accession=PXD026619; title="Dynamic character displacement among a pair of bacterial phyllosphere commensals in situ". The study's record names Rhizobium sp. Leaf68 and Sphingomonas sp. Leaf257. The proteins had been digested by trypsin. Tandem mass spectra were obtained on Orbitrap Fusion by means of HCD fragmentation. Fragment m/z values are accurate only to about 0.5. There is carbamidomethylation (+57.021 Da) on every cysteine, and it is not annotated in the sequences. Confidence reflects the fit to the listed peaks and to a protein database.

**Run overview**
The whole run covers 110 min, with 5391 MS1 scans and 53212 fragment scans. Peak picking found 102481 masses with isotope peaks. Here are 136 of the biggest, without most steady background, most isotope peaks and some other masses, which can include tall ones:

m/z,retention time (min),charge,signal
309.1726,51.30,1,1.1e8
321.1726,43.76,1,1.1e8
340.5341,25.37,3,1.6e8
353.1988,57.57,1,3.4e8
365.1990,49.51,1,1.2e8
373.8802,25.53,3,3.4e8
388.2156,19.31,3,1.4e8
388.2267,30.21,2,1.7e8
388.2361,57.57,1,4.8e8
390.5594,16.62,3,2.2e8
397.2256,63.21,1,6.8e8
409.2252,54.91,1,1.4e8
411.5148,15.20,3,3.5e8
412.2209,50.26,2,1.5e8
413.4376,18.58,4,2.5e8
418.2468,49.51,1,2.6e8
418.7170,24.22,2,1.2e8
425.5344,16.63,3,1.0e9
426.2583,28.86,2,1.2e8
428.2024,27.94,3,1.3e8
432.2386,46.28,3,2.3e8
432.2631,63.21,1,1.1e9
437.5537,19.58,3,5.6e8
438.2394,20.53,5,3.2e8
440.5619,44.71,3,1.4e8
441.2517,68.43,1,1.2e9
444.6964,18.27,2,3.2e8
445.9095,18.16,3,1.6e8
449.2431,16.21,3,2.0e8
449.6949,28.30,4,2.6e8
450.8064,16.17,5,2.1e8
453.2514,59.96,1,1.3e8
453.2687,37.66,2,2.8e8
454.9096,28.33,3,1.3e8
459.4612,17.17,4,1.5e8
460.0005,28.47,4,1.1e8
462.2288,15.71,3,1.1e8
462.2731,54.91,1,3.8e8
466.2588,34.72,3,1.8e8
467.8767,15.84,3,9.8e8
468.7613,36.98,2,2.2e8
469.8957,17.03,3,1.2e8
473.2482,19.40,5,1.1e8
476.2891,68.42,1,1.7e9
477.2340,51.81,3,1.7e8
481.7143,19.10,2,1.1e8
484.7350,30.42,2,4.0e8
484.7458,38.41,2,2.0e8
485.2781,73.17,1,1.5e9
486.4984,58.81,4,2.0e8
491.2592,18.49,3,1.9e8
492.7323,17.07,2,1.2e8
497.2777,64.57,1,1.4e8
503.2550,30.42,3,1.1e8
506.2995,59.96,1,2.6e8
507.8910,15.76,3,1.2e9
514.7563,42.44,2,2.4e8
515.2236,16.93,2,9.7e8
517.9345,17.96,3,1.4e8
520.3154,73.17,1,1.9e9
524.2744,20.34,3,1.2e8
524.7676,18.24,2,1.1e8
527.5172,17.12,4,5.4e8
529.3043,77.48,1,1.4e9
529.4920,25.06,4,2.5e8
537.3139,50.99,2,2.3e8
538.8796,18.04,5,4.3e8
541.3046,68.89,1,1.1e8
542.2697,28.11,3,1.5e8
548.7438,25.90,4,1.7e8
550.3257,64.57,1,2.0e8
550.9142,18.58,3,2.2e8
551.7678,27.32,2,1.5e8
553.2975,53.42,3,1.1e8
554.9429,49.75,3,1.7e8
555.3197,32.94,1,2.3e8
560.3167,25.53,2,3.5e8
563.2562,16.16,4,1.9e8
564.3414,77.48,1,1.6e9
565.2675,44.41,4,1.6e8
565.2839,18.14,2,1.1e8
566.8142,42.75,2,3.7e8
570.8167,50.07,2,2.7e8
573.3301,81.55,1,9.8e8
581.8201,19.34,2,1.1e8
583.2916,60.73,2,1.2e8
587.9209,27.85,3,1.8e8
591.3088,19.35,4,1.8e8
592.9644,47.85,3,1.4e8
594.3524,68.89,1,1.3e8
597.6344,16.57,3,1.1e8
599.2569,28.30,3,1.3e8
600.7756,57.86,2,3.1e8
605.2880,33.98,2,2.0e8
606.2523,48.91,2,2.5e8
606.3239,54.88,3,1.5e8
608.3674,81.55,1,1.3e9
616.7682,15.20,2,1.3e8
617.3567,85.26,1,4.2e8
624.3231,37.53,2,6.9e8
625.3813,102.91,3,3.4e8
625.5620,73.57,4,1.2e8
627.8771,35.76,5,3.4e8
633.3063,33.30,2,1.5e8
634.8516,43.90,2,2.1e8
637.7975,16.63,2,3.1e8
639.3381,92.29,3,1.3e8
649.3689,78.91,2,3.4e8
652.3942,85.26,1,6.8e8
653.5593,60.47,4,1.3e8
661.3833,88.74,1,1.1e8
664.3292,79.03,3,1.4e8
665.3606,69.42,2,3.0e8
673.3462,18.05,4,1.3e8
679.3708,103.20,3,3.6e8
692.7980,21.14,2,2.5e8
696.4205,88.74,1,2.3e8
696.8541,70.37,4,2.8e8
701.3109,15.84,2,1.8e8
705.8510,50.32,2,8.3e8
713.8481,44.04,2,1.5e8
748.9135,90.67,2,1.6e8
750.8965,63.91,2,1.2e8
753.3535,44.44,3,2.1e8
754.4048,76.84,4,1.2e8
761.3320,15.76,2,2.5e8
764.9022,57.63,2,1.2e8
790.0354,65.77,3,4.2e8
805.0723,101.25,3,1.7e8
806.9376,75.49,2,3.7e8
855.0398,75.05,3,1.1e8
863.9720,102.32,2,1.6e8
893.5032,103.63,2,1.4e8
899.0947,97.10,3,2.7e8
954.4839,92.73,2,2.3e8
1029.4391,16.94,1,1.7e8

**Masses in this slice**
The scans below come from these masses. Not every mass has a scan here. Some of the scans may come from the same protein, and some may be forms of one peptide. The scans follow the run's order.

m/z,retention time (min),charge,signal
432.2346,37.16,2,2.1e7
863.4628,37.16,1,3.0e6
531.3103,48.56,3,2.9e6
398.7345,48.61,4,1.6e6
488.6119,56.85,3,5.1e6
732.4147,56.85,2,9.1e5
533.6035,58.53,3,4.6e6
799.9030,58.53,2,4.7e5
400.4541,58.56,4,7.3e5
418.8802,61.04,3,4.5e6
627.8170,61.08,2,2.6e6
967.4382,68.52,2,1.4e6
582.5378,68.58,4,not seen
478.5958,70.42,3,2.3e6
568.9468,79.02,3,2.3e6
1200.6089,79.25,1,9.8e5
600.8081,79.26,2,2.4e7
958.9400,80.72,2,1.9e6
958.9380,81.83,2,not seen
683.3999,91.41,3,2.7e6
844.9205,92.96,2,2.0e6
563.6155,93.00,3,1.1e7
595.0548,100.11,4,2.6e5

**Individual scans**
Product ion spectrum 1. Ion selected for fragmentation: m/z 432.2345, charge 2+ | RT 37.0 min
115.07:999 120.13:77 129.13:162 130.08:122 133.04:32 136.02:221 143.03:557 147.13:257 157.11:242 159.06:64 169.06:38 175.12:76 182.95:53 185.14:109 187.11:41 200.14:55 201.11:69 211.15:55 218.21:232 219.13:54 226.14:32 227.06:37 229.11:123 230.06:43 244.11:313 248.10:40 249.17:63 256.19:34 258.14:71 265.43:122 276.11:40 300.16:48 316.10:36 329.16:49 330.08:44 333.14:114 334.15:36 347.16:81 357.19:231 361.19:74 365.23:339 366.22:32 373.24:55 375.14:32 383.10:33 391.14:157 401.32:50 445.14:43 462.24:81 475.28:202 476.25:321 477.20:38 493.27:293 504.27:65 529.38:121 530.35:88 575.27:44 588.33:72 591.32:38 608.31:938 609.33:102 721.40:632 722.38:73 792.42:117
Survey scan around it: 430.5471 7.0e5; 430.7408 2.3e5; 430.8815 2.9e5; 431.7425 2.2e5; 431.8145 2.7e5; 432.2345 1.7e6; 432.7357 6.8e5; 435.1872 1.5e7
What each peak is: 147.13 y1 | 218.21 y2 | 365.23 y3 | 493.27 y4 | 608.31 y5 | 721.40 y6 | 361.19 y6 2+ | 792.42 y7 | 143.03 b2 | 256.19 b3 | 129.13 y1-H2O | 200.14 y2-H2O | 201.11 y2-NH3 | 347.16 y3-H2O | 475.28 y4-H2O | 476.25 y4-NH3 | 591.32 y5-NH3 | 115.07 a2 | 120.13 F immonium | 366.22 y3 13C | 477.20 y4-NH3 13C | 609.33 y5 13C | 722.38 y6 13C
Best hit: AALDQFAK
Confidence in the match: near certain, 99%

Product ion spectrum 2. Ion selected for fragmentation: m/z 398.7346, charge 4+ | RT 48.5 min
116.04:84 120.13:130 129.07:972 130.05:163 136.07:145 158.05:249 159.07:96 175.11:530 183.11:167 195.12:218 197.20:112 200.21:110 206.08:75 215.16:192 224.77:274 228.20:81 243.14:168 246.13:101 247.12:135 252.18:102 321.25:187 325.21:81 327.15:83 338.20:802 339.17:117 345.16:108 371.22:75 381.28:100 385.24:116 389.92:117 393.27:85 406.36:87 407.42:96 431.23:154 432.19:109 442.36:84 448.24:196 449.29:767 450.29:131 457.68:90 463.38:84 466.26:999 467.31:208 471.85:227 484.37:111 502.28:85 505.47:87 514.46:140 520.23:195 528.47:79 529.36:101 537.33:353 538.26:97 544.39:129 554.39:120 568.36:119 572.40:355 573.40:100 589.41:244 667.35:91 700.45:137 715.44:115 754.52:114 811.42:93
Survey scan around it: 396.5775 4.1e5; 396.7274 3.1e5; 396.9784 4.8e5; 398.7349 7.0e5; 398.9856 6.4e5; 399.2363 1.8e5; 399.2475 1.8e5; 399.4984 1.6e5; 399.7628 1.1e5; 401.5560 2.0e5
What each peak is: 175.11 y1 | 338.20 y2 | 466.26 y3 | 537.33 y4 | 228.20 b2 | 572.40 b6 | 700.45 b7 | 407.42 b8 2+ | 471.85 b9 2+ | 528.47 b10 2+ | 448.24 y3-H2O | 520.23 y4-NH3 | 554.39 b6-H2O | 200.21 a2 | 431.23 a5 | 544.39 a6 | 136.07 Y immonium | 467.31 y3 13C | 538.26 y4 13C | 573.40 b6 13C
Best hit: KVSGSIKLELAQYR
Confidence in the match: near certain, 99%

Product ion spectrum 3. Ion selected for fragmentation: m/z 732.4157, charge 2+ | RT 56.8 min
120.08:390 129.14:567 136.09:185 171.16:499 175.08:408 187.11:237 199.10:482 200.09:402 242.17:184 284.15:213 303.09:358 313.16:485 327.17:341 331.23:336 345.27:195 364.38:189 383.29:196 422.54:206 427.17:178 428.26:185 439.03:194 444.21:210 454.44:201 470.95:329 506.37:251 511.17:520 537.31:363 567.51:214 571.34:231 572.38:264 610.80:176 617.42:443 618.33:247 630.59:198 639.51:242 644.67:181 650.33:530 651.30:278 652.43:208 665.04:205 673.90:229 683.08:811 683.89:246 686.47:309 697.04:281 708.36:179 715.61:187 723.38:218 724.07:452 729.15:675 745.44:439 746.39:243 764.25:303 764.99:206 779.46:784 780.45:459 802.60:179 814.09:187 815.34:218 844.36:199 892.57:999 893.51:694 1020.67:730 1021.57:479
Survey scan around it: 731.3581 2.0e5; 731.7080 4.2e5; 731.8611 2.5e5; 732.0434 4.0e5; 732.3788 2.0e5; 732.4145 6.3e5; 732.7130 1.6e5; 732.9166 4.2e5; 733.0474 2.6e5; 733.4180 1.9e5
Compared with scan 2, the neutral mass is about 128.09 Da lighter. Shared peaks include that scan's y1 and y4. Shifted by that mass: scan 2's b6 to 444.21 (b5 here), b7 to 572.38 (b6 here).
What each peak is: 175.08 y1 | 537.31 y4 | 650.33 y5 | 779.46 y6 | 892.57 y7 | 1020.67 y8 | 511.17 y8 2+ | 567.51 y9 2+ | 639.51 y11 2+ | 683.08 y12 2+ | 187.11 b2 | 331.23 b4 | 444.21 b5 | 572.38 b6 | 313.16 b4-H2O | 723.38 parent-H2O 2+ | 136.09 Y immonium | 651.30 y5 13C | 780.45 y6 13C | 893.51 y7 13C | 1021.57 y8 13C
Best hit: VSGSIKLELAQYR
Confidence in the match: near certain, 99%

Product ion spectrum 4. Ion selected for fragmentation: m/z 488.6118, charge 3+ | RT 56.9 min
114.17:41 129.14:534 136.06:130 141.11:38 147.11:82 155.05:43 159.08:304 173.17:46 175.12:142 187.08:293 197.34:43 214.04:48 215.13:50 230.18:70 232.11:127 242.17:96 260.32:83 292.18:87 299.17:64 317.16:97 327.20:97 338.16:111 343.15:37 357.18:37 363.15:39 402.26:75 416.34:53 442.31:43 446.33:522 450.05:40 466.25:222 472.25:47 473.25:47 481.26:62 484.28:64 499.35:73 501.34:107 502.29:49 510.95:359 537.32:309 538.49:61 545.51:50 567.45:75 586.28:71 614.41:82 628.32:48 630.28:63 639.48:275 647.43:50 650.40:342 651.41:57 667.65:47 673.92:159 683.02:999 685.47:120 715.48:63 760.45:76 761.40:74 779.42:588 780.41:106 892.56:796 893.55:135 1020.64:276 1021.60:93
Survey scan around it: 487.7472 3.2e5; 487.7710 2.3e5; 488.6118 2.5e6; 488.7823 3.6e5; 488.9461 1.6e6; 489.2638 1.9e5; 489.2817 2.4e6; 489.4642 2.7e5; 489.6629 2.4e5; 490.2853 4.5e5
Same neutral mass as scan 3, at another charge and at about the same time. Shared peaks include that scan's y5, y6, y7, y8, y8 2+, y9 2+, y11 2+ and y12 2+.
What each peak is: 175.12 y1 | 338.16 y2 | 466.25 y3 | 537.32 y4 | 650.40 y5 | 779.42 y6 | 892.56 y7 | 1020.64 y8 | 510.95 y8 2+ | 567.45 y9 2+ | 639.48 y11 2+ | 683.02 y12 2+ | 187.08 b2 | 685.47 b7 | 343.15 b7 2+ | 673.92 y12-H2O 2+ | 159.08 a2 | 136.06 Y immonium | 538.49 y4 13C | 651.41 y5 13C | 780.41 y6 13C | 893.55 y7 13C | 1021.60 y8 13C
Best hit: VSGSIKLELAQYR
Confidence in the match: near certain, 99%

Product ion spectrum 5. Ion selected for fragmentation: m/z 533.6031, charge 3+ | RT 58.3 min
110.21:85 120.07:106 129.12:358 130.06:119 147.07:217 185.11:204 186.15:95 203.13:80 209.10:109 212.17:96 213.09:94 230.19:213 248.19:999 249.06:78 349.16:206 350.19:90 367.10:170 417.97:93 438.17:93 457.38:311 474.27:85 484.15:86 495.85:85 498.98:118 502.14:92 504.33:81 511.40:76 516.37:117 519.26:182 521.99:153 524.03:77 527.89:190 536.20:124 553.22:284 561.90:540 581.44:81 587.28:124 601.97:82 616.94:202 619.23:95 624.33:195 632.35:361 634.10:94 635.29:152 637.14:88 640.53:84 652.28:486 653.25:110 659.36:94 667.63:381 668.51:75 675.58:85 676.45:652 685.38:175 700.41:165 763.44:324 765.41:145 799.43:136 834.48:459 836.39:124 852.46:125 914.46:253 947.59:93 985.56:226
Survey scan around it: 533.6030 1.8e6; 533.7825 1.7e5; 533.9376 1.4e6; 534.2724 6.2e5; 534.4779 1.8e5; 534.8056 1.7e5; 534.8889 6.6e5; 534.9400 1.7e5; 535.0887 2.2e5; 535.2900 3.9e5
What each peak is: 147.07 y1 | 248.19 y2 | 519.26 y4 | 632.35 y5 | 763.44 y6 | 834.48 y7 | 417.97 y7 2+ | 947.59 y8 | 474.27 y8 2+ | 524.03 y9 2+ | 581.44 y10 2+ | 616.94 y11 2+ | 685.38 y12 2+ | 457.38 y12 3+ | 367.10 b3 | 438.17 b4 | 553.22 b5 | 652.28 b6 | 765.41 b7 | 836.39 b8 | 484.15 b9 2+ | 676.45 b12 2+ | 129.12 y1-H2O | 349.16 b3-H2O | 536.20 b5-NH3 | 635.29 b6-NH3 | 624.33 a6 | 230.19 b2 or y2-H2O | 527.89 parent-H2O 3+ | 110.21 H immonium | 653.25 b6 13C
Best hit: NDHADVLAMIRDTK
Confidence in the match: near certain, 99%

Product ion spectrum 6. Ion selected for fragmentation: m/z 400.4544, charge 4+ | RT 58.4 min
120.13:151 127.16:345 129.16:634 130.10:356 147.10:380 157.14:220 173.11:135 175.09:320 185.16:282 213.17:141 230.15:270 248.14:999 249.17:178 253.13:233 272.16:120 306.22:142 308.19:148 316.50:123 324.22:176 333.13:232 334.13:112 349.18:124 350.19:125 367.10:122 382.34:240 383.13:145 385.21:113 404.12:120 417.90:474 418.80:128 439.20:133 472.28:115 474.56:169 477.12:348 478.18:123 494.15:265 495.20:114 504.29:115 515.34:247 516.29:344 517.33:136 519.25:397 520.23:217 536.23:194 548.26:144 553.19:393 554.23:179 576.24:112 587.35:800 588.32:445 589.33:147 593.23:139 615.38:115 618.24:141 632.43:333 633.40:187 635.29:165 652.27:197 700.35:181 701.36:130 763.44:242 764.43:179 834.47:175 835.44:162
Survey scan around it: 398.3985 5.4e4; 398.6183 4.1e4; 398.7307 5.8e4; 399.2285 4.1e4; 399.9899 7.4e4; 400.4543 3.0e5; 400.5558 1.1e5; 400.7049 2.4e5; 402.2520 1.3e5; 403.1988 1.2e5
Same neutral mass as scan 5, in a different charge state and at about the same time. Shared peaks include that scan's y1, y2, y4, y5, y6, y7, y7 2+ and y8 2+.
What each peak is: 147.10 y1 | 248.14 y2 | 519.25 y4 | 632.43 y5 | 763.44 y6 | 834.47 y7 | 417.90 y7 2+ | 474.56 y8 2+ | 367.10 b3 | 553.19 b5 | 652.27 b6 | 129.16 y1-H2O | 615.38 y5-NH3 | 635.29 b6-NH3 | 230.15 b2 or y2-H2O | 554.23 b5 13C
Best hit: NDHADVLAMIRDTK
Confidence in the match: near certain, 99%

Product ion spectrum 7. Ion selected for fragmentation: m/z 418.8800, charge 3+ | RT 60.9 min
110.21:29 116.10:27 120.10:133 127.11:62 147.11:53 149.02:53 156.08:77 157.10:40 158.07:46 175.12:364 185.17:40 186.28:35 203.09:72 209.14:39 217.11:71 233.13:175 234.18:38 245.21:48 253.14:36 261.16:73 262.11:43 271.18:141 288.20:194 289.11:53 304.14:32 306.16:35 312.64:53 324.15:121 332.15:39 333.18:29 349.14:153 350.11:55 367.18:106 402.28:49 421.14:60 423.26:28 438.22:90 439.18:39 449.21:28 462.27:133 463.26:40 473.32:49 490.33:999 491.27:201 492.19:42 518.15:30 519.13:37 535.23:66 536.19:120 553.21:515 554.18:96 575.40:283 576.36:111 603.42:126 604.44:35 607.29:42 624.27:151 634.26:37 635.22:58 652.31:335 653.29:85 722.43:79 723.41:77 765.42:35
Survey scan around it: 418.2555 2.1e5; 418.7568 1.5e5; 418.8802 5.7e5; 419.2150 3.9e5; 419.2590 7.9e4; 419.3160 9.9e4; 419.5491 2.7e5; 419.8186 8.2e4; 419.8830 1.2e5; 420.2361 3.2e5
Relative to scan 5, this peptide measures about 344.17 Da lighter. Shared peaks include that scan's b3, b4, b5, b6 and b7. Moved by the same mass: scan 5's y4 to 175.12 (y1 here), y5 to 288.20 (y2 here), y7 to 490.33 (y4 here), y8 to 603.42 (y5 here).
What each peak is: 175.12 y1 | 288.20 y2 | 490.33 y4 | 603.42 y5 | 367.18 b3 | 438.22 b4 | 553.21 b5 | 652.31 b6 | 765.42 b7 | 271.18 y2-NH3 | 402.28 y3-NH3 | 473.32 y4-NH3 | 349.14 b3-H2O | 421.14 b4-NH3 | 535.23 b5-H2O | 536.19 b5-NH3 | 634.26 b6-H2O | 491.27 y4 13C | 554.18 b5 13C | 604.44 y5 13C | 653.29 b6 13C
Best hit: NDHADVLAMIR
Confidence in the match: near certain, 99%

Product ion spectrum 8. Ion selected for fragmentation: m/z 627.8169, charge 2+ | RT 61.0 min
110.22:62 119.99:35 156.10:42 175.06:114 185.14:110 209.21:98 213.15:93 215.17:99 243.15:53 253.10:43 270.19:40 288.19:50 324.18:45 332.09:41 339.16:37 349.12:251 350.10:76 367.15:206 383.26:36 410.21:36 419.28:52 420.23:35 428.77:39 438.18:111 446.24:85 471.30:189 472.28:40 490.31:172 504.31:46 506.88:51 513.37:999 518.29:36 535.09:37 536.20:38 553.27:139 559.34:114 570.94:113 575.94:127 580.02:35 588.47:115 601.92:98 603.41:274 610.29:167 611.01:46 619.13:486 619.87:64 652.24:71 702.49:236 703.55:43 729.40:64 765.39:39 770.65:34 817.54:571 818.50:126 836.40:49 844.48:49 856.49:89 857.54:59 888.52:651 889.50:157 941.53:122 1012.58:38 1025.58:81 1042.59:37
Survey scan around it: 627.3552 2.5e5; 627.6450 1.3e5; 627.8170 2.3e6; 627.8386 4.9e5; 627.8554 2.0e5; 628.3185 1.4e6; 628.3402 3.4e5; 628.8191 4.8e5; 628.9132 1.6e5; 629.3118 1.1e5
The same neutral mass as scan 7, in a different charge state and at about the same time. The peaks in common include that scan's b4, b5, b6, b7, y1, y2, y4 and y5.
What each peak is: 175.06 y1 | 288.19 y2 | 419.28 y3 | 490.31 y4 | 603.41 y5 | 702.49 y6 | 817.54 y7 | 888.52 y8 | 1025.58 y9 | 513.37 y9 2+ | 570.94 y10 2+ | 367.15 b3 | 438.18 b4 | 553.27 b5 | 652.24 b6 | 765.39 b7 | 836.40 b8 | 270.19 y2-H2O | 213.15 b2-NH3 | 349.12 b3-H2O | 536.20 b5-NH3 | 339.16 a3 | 410.21 a4 | 619.13 parent-H2O 2+ | 110.22 H immonium | 703.55 y6 13C | 818.50 y7 13C | 889.50 y8 13C
Best hit: NDHADVLAMIR
Confidence in the match: near certain, 99%

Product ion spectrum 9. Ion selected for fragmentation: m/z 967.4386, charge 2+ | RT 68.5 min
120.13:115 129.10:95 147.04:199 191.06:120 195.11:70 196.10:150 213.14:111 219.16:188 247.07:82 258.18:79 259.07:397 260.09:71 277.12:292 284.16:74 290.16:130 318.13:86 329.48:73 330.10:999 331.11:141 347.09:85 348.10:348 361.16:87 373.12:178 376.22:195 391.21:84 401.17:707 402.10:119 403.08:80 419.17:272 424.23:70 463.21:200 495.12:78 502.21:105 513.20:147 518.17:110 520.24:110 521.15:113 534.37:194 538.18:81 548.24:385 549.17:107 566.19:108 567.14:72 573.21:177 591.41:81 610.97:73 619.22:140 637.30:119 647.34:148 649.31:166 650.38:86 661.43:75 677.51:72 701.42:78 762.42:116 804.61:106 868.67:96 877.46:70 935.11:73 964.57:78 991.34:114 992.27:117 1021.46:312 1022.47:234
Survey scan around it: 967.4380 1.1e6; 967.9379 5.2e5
What each peak is: 147.04 y1 | 376.22 y3 | 463.21 y4 | 534.37 y5 | 649.31 y6 | 762.42 y7 | 877.46 y8 | 964.57 y9 | 1021.46 y10 | 277.12 b2 | 348.10 b3 | 419.17 b4 | 566.19 b5 | 637.30 b6 | 129.10 y1-H2O | 258.18 y2-NH3 | 259.07 b2-H2O | 330.10 b3-H2O | 401.17 b4-H2O | 548.24 b5-H2O | 619.22 b6-H2O | 391.21 a4 | 538.18 a5 | 120.13 F immonium | 402.10 b4-H2O 13C | 549.17 b5-H2O 13C | 650.38 y6 13C | 1022.47 y10 13C
Best hit: EM(ox)AAFAQFGSDLDASTQK selected as M+1
Confidence in the match: near certain, 99%

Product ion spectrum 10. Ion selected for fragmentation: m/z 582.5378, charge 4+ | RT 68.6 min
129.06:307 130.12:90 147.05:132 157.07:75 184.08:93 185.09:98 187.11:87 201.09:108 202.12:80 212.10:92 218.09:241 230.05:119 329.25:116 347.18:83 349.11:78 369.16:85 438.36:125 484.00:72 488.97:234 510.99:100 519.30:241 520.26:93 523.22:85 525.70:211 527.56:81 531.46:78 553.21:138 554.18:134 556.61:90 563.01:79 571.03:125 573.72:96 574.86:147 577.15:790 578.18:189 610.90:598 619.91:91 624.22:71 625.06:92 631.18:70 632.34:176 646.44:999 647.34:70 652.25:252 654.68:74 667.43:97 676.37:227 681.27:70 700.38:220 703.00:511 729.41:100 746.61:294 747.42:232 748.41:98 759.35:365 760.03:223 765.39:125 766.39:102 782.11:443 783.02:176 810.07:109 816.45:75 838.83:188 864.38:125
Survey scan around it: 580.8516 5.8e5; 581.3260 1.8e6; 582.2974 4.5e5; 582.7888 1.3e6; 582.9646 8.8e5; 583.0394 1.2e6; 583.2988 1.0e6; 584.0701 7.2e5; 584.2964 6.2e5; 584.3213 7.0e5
Compared with scan 6, the neutral mass is about 728.33 Da heavier. The peaks in common include that scan's b5, b6 and y1. Moved by the same mass, divided by the ion's charge: that scan's y7 2+ to 782.11 (y14 2+ here), y8 2+ to 838.83 (y15 2+ here).
What each peak is: 147.05 y1 | 218.09 y2 | 347.18 y3 | 519.30 y5 | 632.34 y6 | 488.97 y9 2+ | 681.27 y12 2+ | 746.61 y13 2+ | 782.11 y14 2+ | 838.83 y15 2+ | 654.68 y18 3+ | 230.05 b2 | 184.08 b3 2+ | 553.21 b5 | 652.25 b6 | 765.39 b7 | 676.37 b12 2+ | 129.06 y1-H2O | 201.09 y2-NH3 | 212.10 b2-H2O | 349.11 b3-H2O | 438.36 b4 or y8 2+ | 520.26 y5 13C
Best hit: NDHADVLAMIRDTKDLGDEAK
Confidence in the match: near certain, 99%

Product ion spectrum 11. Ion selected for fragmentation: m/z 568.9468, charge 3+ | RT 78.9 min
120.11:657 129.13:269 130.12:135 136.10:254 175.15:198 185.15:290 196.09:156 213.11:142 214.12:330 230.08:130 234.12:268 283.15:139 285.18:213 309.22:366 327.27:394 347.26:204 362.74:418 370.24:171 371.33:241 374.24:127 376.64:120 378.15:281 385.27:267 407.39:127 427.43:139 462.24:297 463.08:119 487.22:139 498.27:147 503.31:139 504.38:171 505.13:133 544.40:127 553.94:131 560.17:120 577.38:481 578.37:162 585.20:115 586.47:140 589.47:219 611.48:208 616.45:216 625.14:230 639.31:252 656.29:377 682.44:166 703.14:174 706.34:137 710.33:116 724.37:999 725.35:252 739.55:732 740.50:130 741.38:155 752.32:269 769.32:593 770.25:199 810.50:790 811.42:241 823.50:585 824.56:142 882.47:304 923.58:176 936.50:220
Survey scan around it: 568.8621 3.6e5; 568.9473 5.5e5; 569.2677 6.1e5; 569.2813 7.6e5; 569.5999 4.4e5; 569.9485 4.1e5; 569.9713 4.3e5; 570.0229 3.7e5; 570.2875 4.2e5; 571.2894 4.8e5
What each peak is: 234.12 y2 | 347.26 y3 | 462.24 y4 | 577.38 y5 | 724.37 y6 | 362.74 y6 2+ | 823.50 y7 | 936.50 y8 | 703.14 y12 2+ | 230.08 b2 | 585.20 b5 | 656.29 b6 | 769.32 b7 | 385.27 b7 2+ | 882.47 b8 | 129.13 y1-H2O | 706.34 y6-H2O | 213.11 b2-NH3 | 283.15 b3-H2O | 120.11 F immonium | 463.08 y4 13C | 578.37 y5 13C | 725.35 y6 13C | 770.25 b7 13C | 824.56 y7 13C
Best hit: DNAM(ox)HALIVFDDLSK
Confidence in the match: near certain, 99%

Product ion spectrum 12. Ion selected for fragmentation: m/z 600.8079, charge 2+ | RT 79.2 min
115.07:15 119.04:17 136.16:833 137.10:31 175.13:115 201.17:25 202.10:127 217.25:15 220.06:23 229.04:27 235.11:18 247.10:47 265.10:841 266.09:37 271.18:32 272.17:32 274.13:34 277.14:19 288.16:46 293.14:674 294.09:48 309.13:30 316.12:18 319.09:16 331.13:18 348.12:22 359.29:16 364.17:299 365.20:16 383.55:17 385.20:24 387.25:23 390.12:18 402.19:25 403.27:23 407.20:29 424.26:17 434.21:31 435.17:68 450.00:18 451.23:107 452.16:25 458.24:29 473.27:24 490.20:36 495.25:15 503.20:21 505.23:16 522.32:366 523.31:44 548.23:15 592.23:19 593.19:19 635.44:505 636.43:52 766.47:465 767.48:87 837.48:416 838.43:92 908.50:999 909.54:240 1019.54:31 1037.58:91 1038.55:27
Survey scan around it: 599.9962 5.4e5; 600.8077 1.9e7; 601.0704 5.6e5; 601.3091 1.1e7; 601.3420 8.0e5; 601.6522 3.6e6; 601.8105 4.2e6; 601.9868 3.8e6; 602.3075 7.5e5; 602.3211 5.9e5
What each peak is: 175.13 y1 | 288.16 y2 | 451.23 y3 | 522.32 y4 | 635.44 y5 | 766.47 y6 | 837.48 y7 | 908.50 y8 | 1037.58 y9 | 293.14 b2 | 364.17 b3 | 435.17 b4 | 271.18 y2-NH3 | 434.21 y3-NH3 | 1019.54 y9-H2O | 548.23 b5-H2O | 265.10 a2 | 407.20 a4 | 365.20 b3 13C | 452.16 y3 13C | 523.31 y4 13C | 636.43 y5 13C | 767.48 y6 13C | 838.43 y7 13C | 909.54 y8 13C | 1038.55 y9 13C
Best hit: YEAAMLAYLR
Confidence in the match: near certain, 99%

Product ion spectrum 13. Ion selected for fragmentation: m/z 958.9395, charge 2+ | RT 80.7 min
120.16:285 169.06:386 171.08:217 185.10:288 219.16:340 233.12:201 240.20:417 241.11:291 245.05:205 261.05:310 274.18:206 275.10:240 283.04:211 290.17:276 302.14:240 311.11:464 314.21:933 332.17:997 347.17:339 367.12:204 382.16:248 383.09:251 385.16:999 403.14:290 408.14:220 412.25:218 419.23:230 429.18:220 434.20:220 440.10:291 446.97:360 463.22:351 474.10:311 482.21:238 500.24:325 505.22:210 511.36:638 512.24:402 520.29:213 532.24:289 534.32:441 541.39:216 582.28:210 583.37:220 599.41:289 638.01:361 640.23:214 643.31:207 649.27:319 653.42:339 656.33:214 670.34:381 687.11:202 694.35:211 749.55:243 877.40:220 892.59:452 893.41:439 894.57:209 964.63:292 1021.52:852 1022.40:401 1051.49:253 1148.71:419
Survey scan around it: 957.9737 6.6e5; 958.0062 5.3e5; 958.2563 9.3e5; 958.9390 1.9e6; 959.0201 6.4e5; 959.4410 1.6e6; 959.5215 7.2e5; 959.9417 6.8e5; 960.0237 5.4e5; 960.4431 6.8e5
What each peak is: 275.10 y2 | 463.22 y4 | 534.32 y5 | 649.27 y6 | 877.40 y8 | 1021.52 y10 | 511.36 y10 2+ | 261.05 b2 | 332.17 b3 | 403.14 b4 | 314.21 b3-H2O | 385.16 b4-H2O | 532.24 b5-H2O | 233.12 a2 | 120.16 F immonium | 1022.40 y10 13C
Best hit: EMAAFAQFGSDLDASTQK
Confidence in the match: near certain, 99%

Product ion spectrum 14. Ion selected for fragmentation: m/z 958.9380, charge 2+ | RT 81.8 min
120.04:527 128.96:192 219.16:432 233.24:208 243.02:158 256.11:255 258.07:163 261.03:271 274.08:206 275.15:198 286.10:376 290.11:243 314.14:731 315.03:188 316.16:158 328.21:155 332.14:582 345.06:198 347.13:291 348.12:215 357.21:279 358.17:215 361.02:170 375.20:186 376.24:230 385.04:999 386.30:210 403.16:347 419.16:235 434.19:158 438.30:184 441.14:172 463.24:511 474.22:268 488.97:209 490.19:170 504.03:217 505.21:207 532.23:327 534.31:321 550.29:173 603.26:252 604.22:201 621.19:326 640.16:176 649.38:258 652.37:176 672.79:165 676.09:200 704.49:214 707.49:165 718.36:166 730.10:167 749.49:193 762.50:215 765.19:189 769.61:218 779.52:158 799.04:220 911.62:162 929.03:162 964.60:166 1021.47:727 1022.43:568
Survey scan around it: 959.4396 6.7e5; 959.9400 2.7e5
Same precursor as scan 13. Shared peaks include scan 13's b2, b3, b4, y2, y4, y5, y6 and y10.
What each peak is: 275.15 y2 | 376.24 y3 | 463.24 y4 | 534.31 y5 | 649.38 y6 | 762.50 y7 | 964.60 y9 | 1021.47 y10 | 261.03 b2 | 332.14 b3 | 403.16 b4 | 550.29 b5 | 621.19 b6 | 243.02 b2-H2O | 314.14 b3-H2O | 532.23 b5-H2O | 603.26 b6-H2O | 375.20 a4 | 120.04 F immonium | 1022.43 y10 13C
Best hit: EMAAFAQFGSDLDASTQK
Confidence in the match: near certain, 99%

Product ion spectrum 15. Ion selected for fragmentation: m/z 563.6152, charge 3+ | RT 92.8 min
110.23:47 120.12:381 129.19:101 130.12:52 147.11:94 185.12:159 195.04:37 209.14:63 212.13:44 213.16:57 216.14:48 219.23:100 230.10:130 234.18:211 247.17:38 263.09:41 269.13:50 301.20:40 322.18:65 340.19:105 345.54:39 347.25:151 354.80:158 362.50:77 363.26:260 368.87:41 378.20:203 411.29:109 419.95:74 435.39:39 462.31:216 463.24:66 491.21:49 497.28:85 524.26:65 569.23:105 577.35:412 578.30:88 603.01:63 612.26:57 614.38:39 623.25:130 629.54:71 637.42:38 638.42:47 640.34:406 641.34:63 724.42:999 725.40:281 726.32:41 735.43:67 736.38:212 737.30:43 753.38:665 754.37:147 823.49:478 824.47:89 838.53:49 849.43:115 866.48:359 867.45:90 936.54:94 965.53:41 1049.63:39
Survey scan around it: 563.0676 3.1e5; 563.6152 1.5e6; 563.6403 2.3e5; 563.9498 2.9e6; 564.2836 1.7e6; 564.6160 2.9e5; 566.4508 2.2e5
Relative to scan 11, the neutral mass is about 15.99 Da lighter. Recurring here: scan 11's b2, y2, y3, y4, y5, y6, y7 and y8. Shifted by that mass: that scan's b5 to 569.23, b6 to 640.34, b7 to 753.38, b8 to 866.48.
What each peak is: 147.11 y1 | 234.18 y2 | 347.25 y3 | 462.31 y4 | 577.35 y5 | 724.42 y6 | 823.49 y7 | 936.54 y8 | 1049.63 y9 | 629.54 y11 2+ | 230.10 b2 | 301.20 b3 | 569.23 b5 | 640.34 b6 | 753.38 b7 | 866.48 b8 | 965.53 b9 | 614.38 b11 2+ | 129.19 y1-H2O | 216.14 y2-H2O | 212.13 b2-H2O | 213.16 b2-NH3 | 623.25 b6-NH3 | 735.43 b7-H2O | 736.38 b7-NH3 | 849.43 b8-NH3 | 612.26 a6 | 110.23 H immonium | 120.12 F immonium | 463.24 y4 13C | 578.30 y5 13C | 641.34 b6 13C | 725.40 y6 13C | 737.30 b7-NH3 13C | 754.37 b7 13C | 824.47 y7 13C | 867.45 b8 13C
Best hit: DNAMHALIVFDDLSK
Confidence in the match: near certain, 99%

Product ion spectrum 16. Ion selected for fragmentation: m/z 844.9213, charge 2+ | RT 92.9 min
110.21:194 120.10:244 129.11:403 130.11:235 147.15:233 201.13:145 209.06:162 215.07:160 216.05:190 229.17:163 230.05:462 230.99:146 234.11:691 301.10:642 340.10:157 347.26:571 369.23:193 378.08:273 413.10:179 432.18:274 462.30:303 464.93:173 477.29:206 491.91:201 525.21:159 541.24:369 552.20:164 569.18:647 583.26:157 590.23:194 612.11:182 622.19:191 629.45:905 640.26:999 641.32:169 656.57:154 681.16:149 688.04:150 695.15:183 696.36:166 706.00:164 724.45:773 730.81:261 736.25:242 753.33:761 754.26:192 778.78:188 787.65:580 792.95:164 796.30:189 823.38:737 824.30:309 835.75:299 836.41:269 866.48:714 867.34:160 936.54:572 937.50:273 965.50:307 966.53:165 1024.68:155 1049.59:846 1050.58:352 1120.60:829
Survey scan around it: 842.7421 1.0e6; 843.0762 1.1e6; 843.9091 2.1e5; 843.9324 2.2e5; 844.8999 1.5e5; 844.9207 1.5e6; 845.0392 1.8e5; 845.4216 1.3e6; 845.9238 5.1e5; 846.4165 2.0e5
Same neutral mass as scan 15, in a different charge state and at about the same time. The peaks in common include scan 15's y2, y3, y4, y6, y7, y8, y9 and y11 2+.
What each peak is: 147.15 y1 | 234.11 y2 | 347.26 y3 | 462.30 y4 | 724.45 y6 | 823.38 y7 | 936.54 y8 | 1049.59 y9 | 525.21 y9 2+ | 1120.60 y10 | 629.45 y11 2+ | 695.15 y12 2+ | 787.65 y14 2+ | 230.05 b2 | 301.10 b3 | 432.18 b4 | 569.18 b5 | 640.26 b6 | 753.33 b7 | 866.48 b8 | 965.50 b9 | 129.11 y1-H2O | 552.20 b5-NH3 | 622.19 b6-H2O | 736.25 b7-NH3 | 541.24 a5 | 110.21 H immonium | 120.10 F immonium | 641.32 b6 13C | 754.26 b7 13C | 824.30 y7 13C | 867.34 b8 13C | 937.50 y8 13C | 966.53 b9 13C | 1050.58 y9 13C
Best hit: DNAMHALIVFDDLSK
Confidence in the match: near certain, 99%

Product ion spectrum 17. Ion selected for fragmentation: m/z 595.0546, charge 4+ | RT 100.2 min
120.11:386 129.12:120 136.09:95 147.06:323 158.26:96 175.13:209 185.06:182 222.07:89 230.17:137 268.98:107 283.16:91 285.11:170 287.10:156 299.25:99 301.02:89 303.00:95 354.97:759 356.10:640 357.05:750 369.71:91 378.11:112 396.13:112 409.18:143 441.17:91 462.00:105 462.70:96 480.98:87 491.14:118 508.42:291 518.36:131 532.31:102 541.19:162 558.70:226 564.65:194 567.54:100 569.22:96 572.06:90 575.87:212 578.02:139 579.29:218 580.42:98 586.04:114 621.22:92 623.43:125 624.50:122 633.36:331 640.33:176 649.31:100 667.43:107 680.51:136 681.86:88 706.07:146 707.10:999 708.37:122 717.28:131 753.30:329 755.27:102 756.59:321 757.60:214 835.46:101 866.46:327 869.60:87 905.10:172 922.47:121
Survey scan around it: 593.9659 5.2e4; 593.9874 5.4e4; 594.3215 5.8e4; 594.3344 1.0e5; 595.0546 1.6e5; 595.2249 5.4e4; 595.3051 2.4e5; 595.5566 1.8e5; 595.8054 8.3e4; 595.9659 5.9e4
Relative to scan 16, this peptide measures about 688.36 Da heavier. Recurring here: scan 16's b3, b5, b6, b7 and b8. Moved by the same mass, divided by the ion's charge: that scan's y1 to 835.46 (y7 here), y2 to 922.47 (y8 here), y9 2+ to 869.60 (y15 2+ here).
What each peak is: 175.13 y1 | 409.18 y3 | 508.42 y4 | 579.29 y5 | 835.46 y7 | 922.47 y8 | 518.36 y9 2+ | 575.87 y10 2+ | 633.36 y11 2+ | 707.10 y12 2+ | 756.59 y13 2+ | 869.60 y15 2+ | 905.10 y16 2+ | 301.02 b3 | 569.22 b5 | 285.11 b5 2+ | 640.33 b6 | 753.30 b7 | 866.46 b8 | 541.19 a5 | 120.11 F immonium | 136.09 Y immonium | 580.42 y5 13C
Best hit: DNAMHALIVFDDLSKQAVAYR
Confidence in the match: near certain, 99%

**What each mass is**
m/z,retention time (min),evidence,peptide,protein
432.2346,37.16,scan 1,AALDQFAK,atpA
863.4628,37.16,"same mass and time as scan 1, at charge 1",AALDQFAK,atpA
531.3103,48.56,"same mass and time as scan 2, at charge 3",KVSGSIKLELAQYR,atpA
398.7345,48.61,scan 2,KVSGSIKLELAQYR,atpA
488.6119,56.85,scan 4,VSGSIKLELAQYR,atpA
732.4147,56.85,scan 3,VSGSIKLELAQYR,atpA
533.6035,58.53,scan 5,NDHADVLAMIRDTK,atpA
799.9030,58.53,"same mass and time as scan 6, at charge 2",NDHADVLAMIRDTK,atpA
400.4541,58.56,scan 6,NDHADVLAMIRDTK,atpA
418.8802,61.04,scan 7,NDHADVLAMIR,atpA
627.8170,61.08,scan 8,NDHADVLAMIR,atpA
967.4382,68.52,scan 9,EM(ox)AAFAQFGSDLDASTQK selected as M+1,atpA
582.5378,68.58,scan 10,NDHADVLAMIRDTKDLGDEAK,atpA
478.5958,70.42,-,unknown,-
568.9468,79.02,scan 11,DNAM(ox)HALIVFDDLSK,atpA
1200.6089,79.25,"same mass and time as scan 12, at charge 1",YEAAMLAYLR,atpA
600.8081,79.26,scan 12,YEAAMLAYLR,atpA
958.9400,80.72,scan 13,EMAAFAQFGSDLDASTQK,atpA
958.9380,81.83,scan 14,EMAAFAQFGSDLDASTQK,atpA
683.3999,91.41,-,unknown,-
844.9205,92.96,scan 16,DNAMHALIVFDDLSK,atpA
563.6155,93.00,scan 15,DNAMHALIVFDDLSK,atpA
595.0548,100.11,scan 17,DNAMHALIVFDDLSKQAVAYR,atpA

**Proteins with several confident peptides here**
- Scans 1, 2, 3, 4, 5, 6, 7, 8, 9, 10, 11, 12, 13, 14, 15, 16 and 17: 10 peptides of ATP synthase subunit alpha (atpA, A0A147HS48, Sphingomonas sanguinis). These scans cover residues 259-279, 385-416, 464-494 and 499-506 of its 509 residues.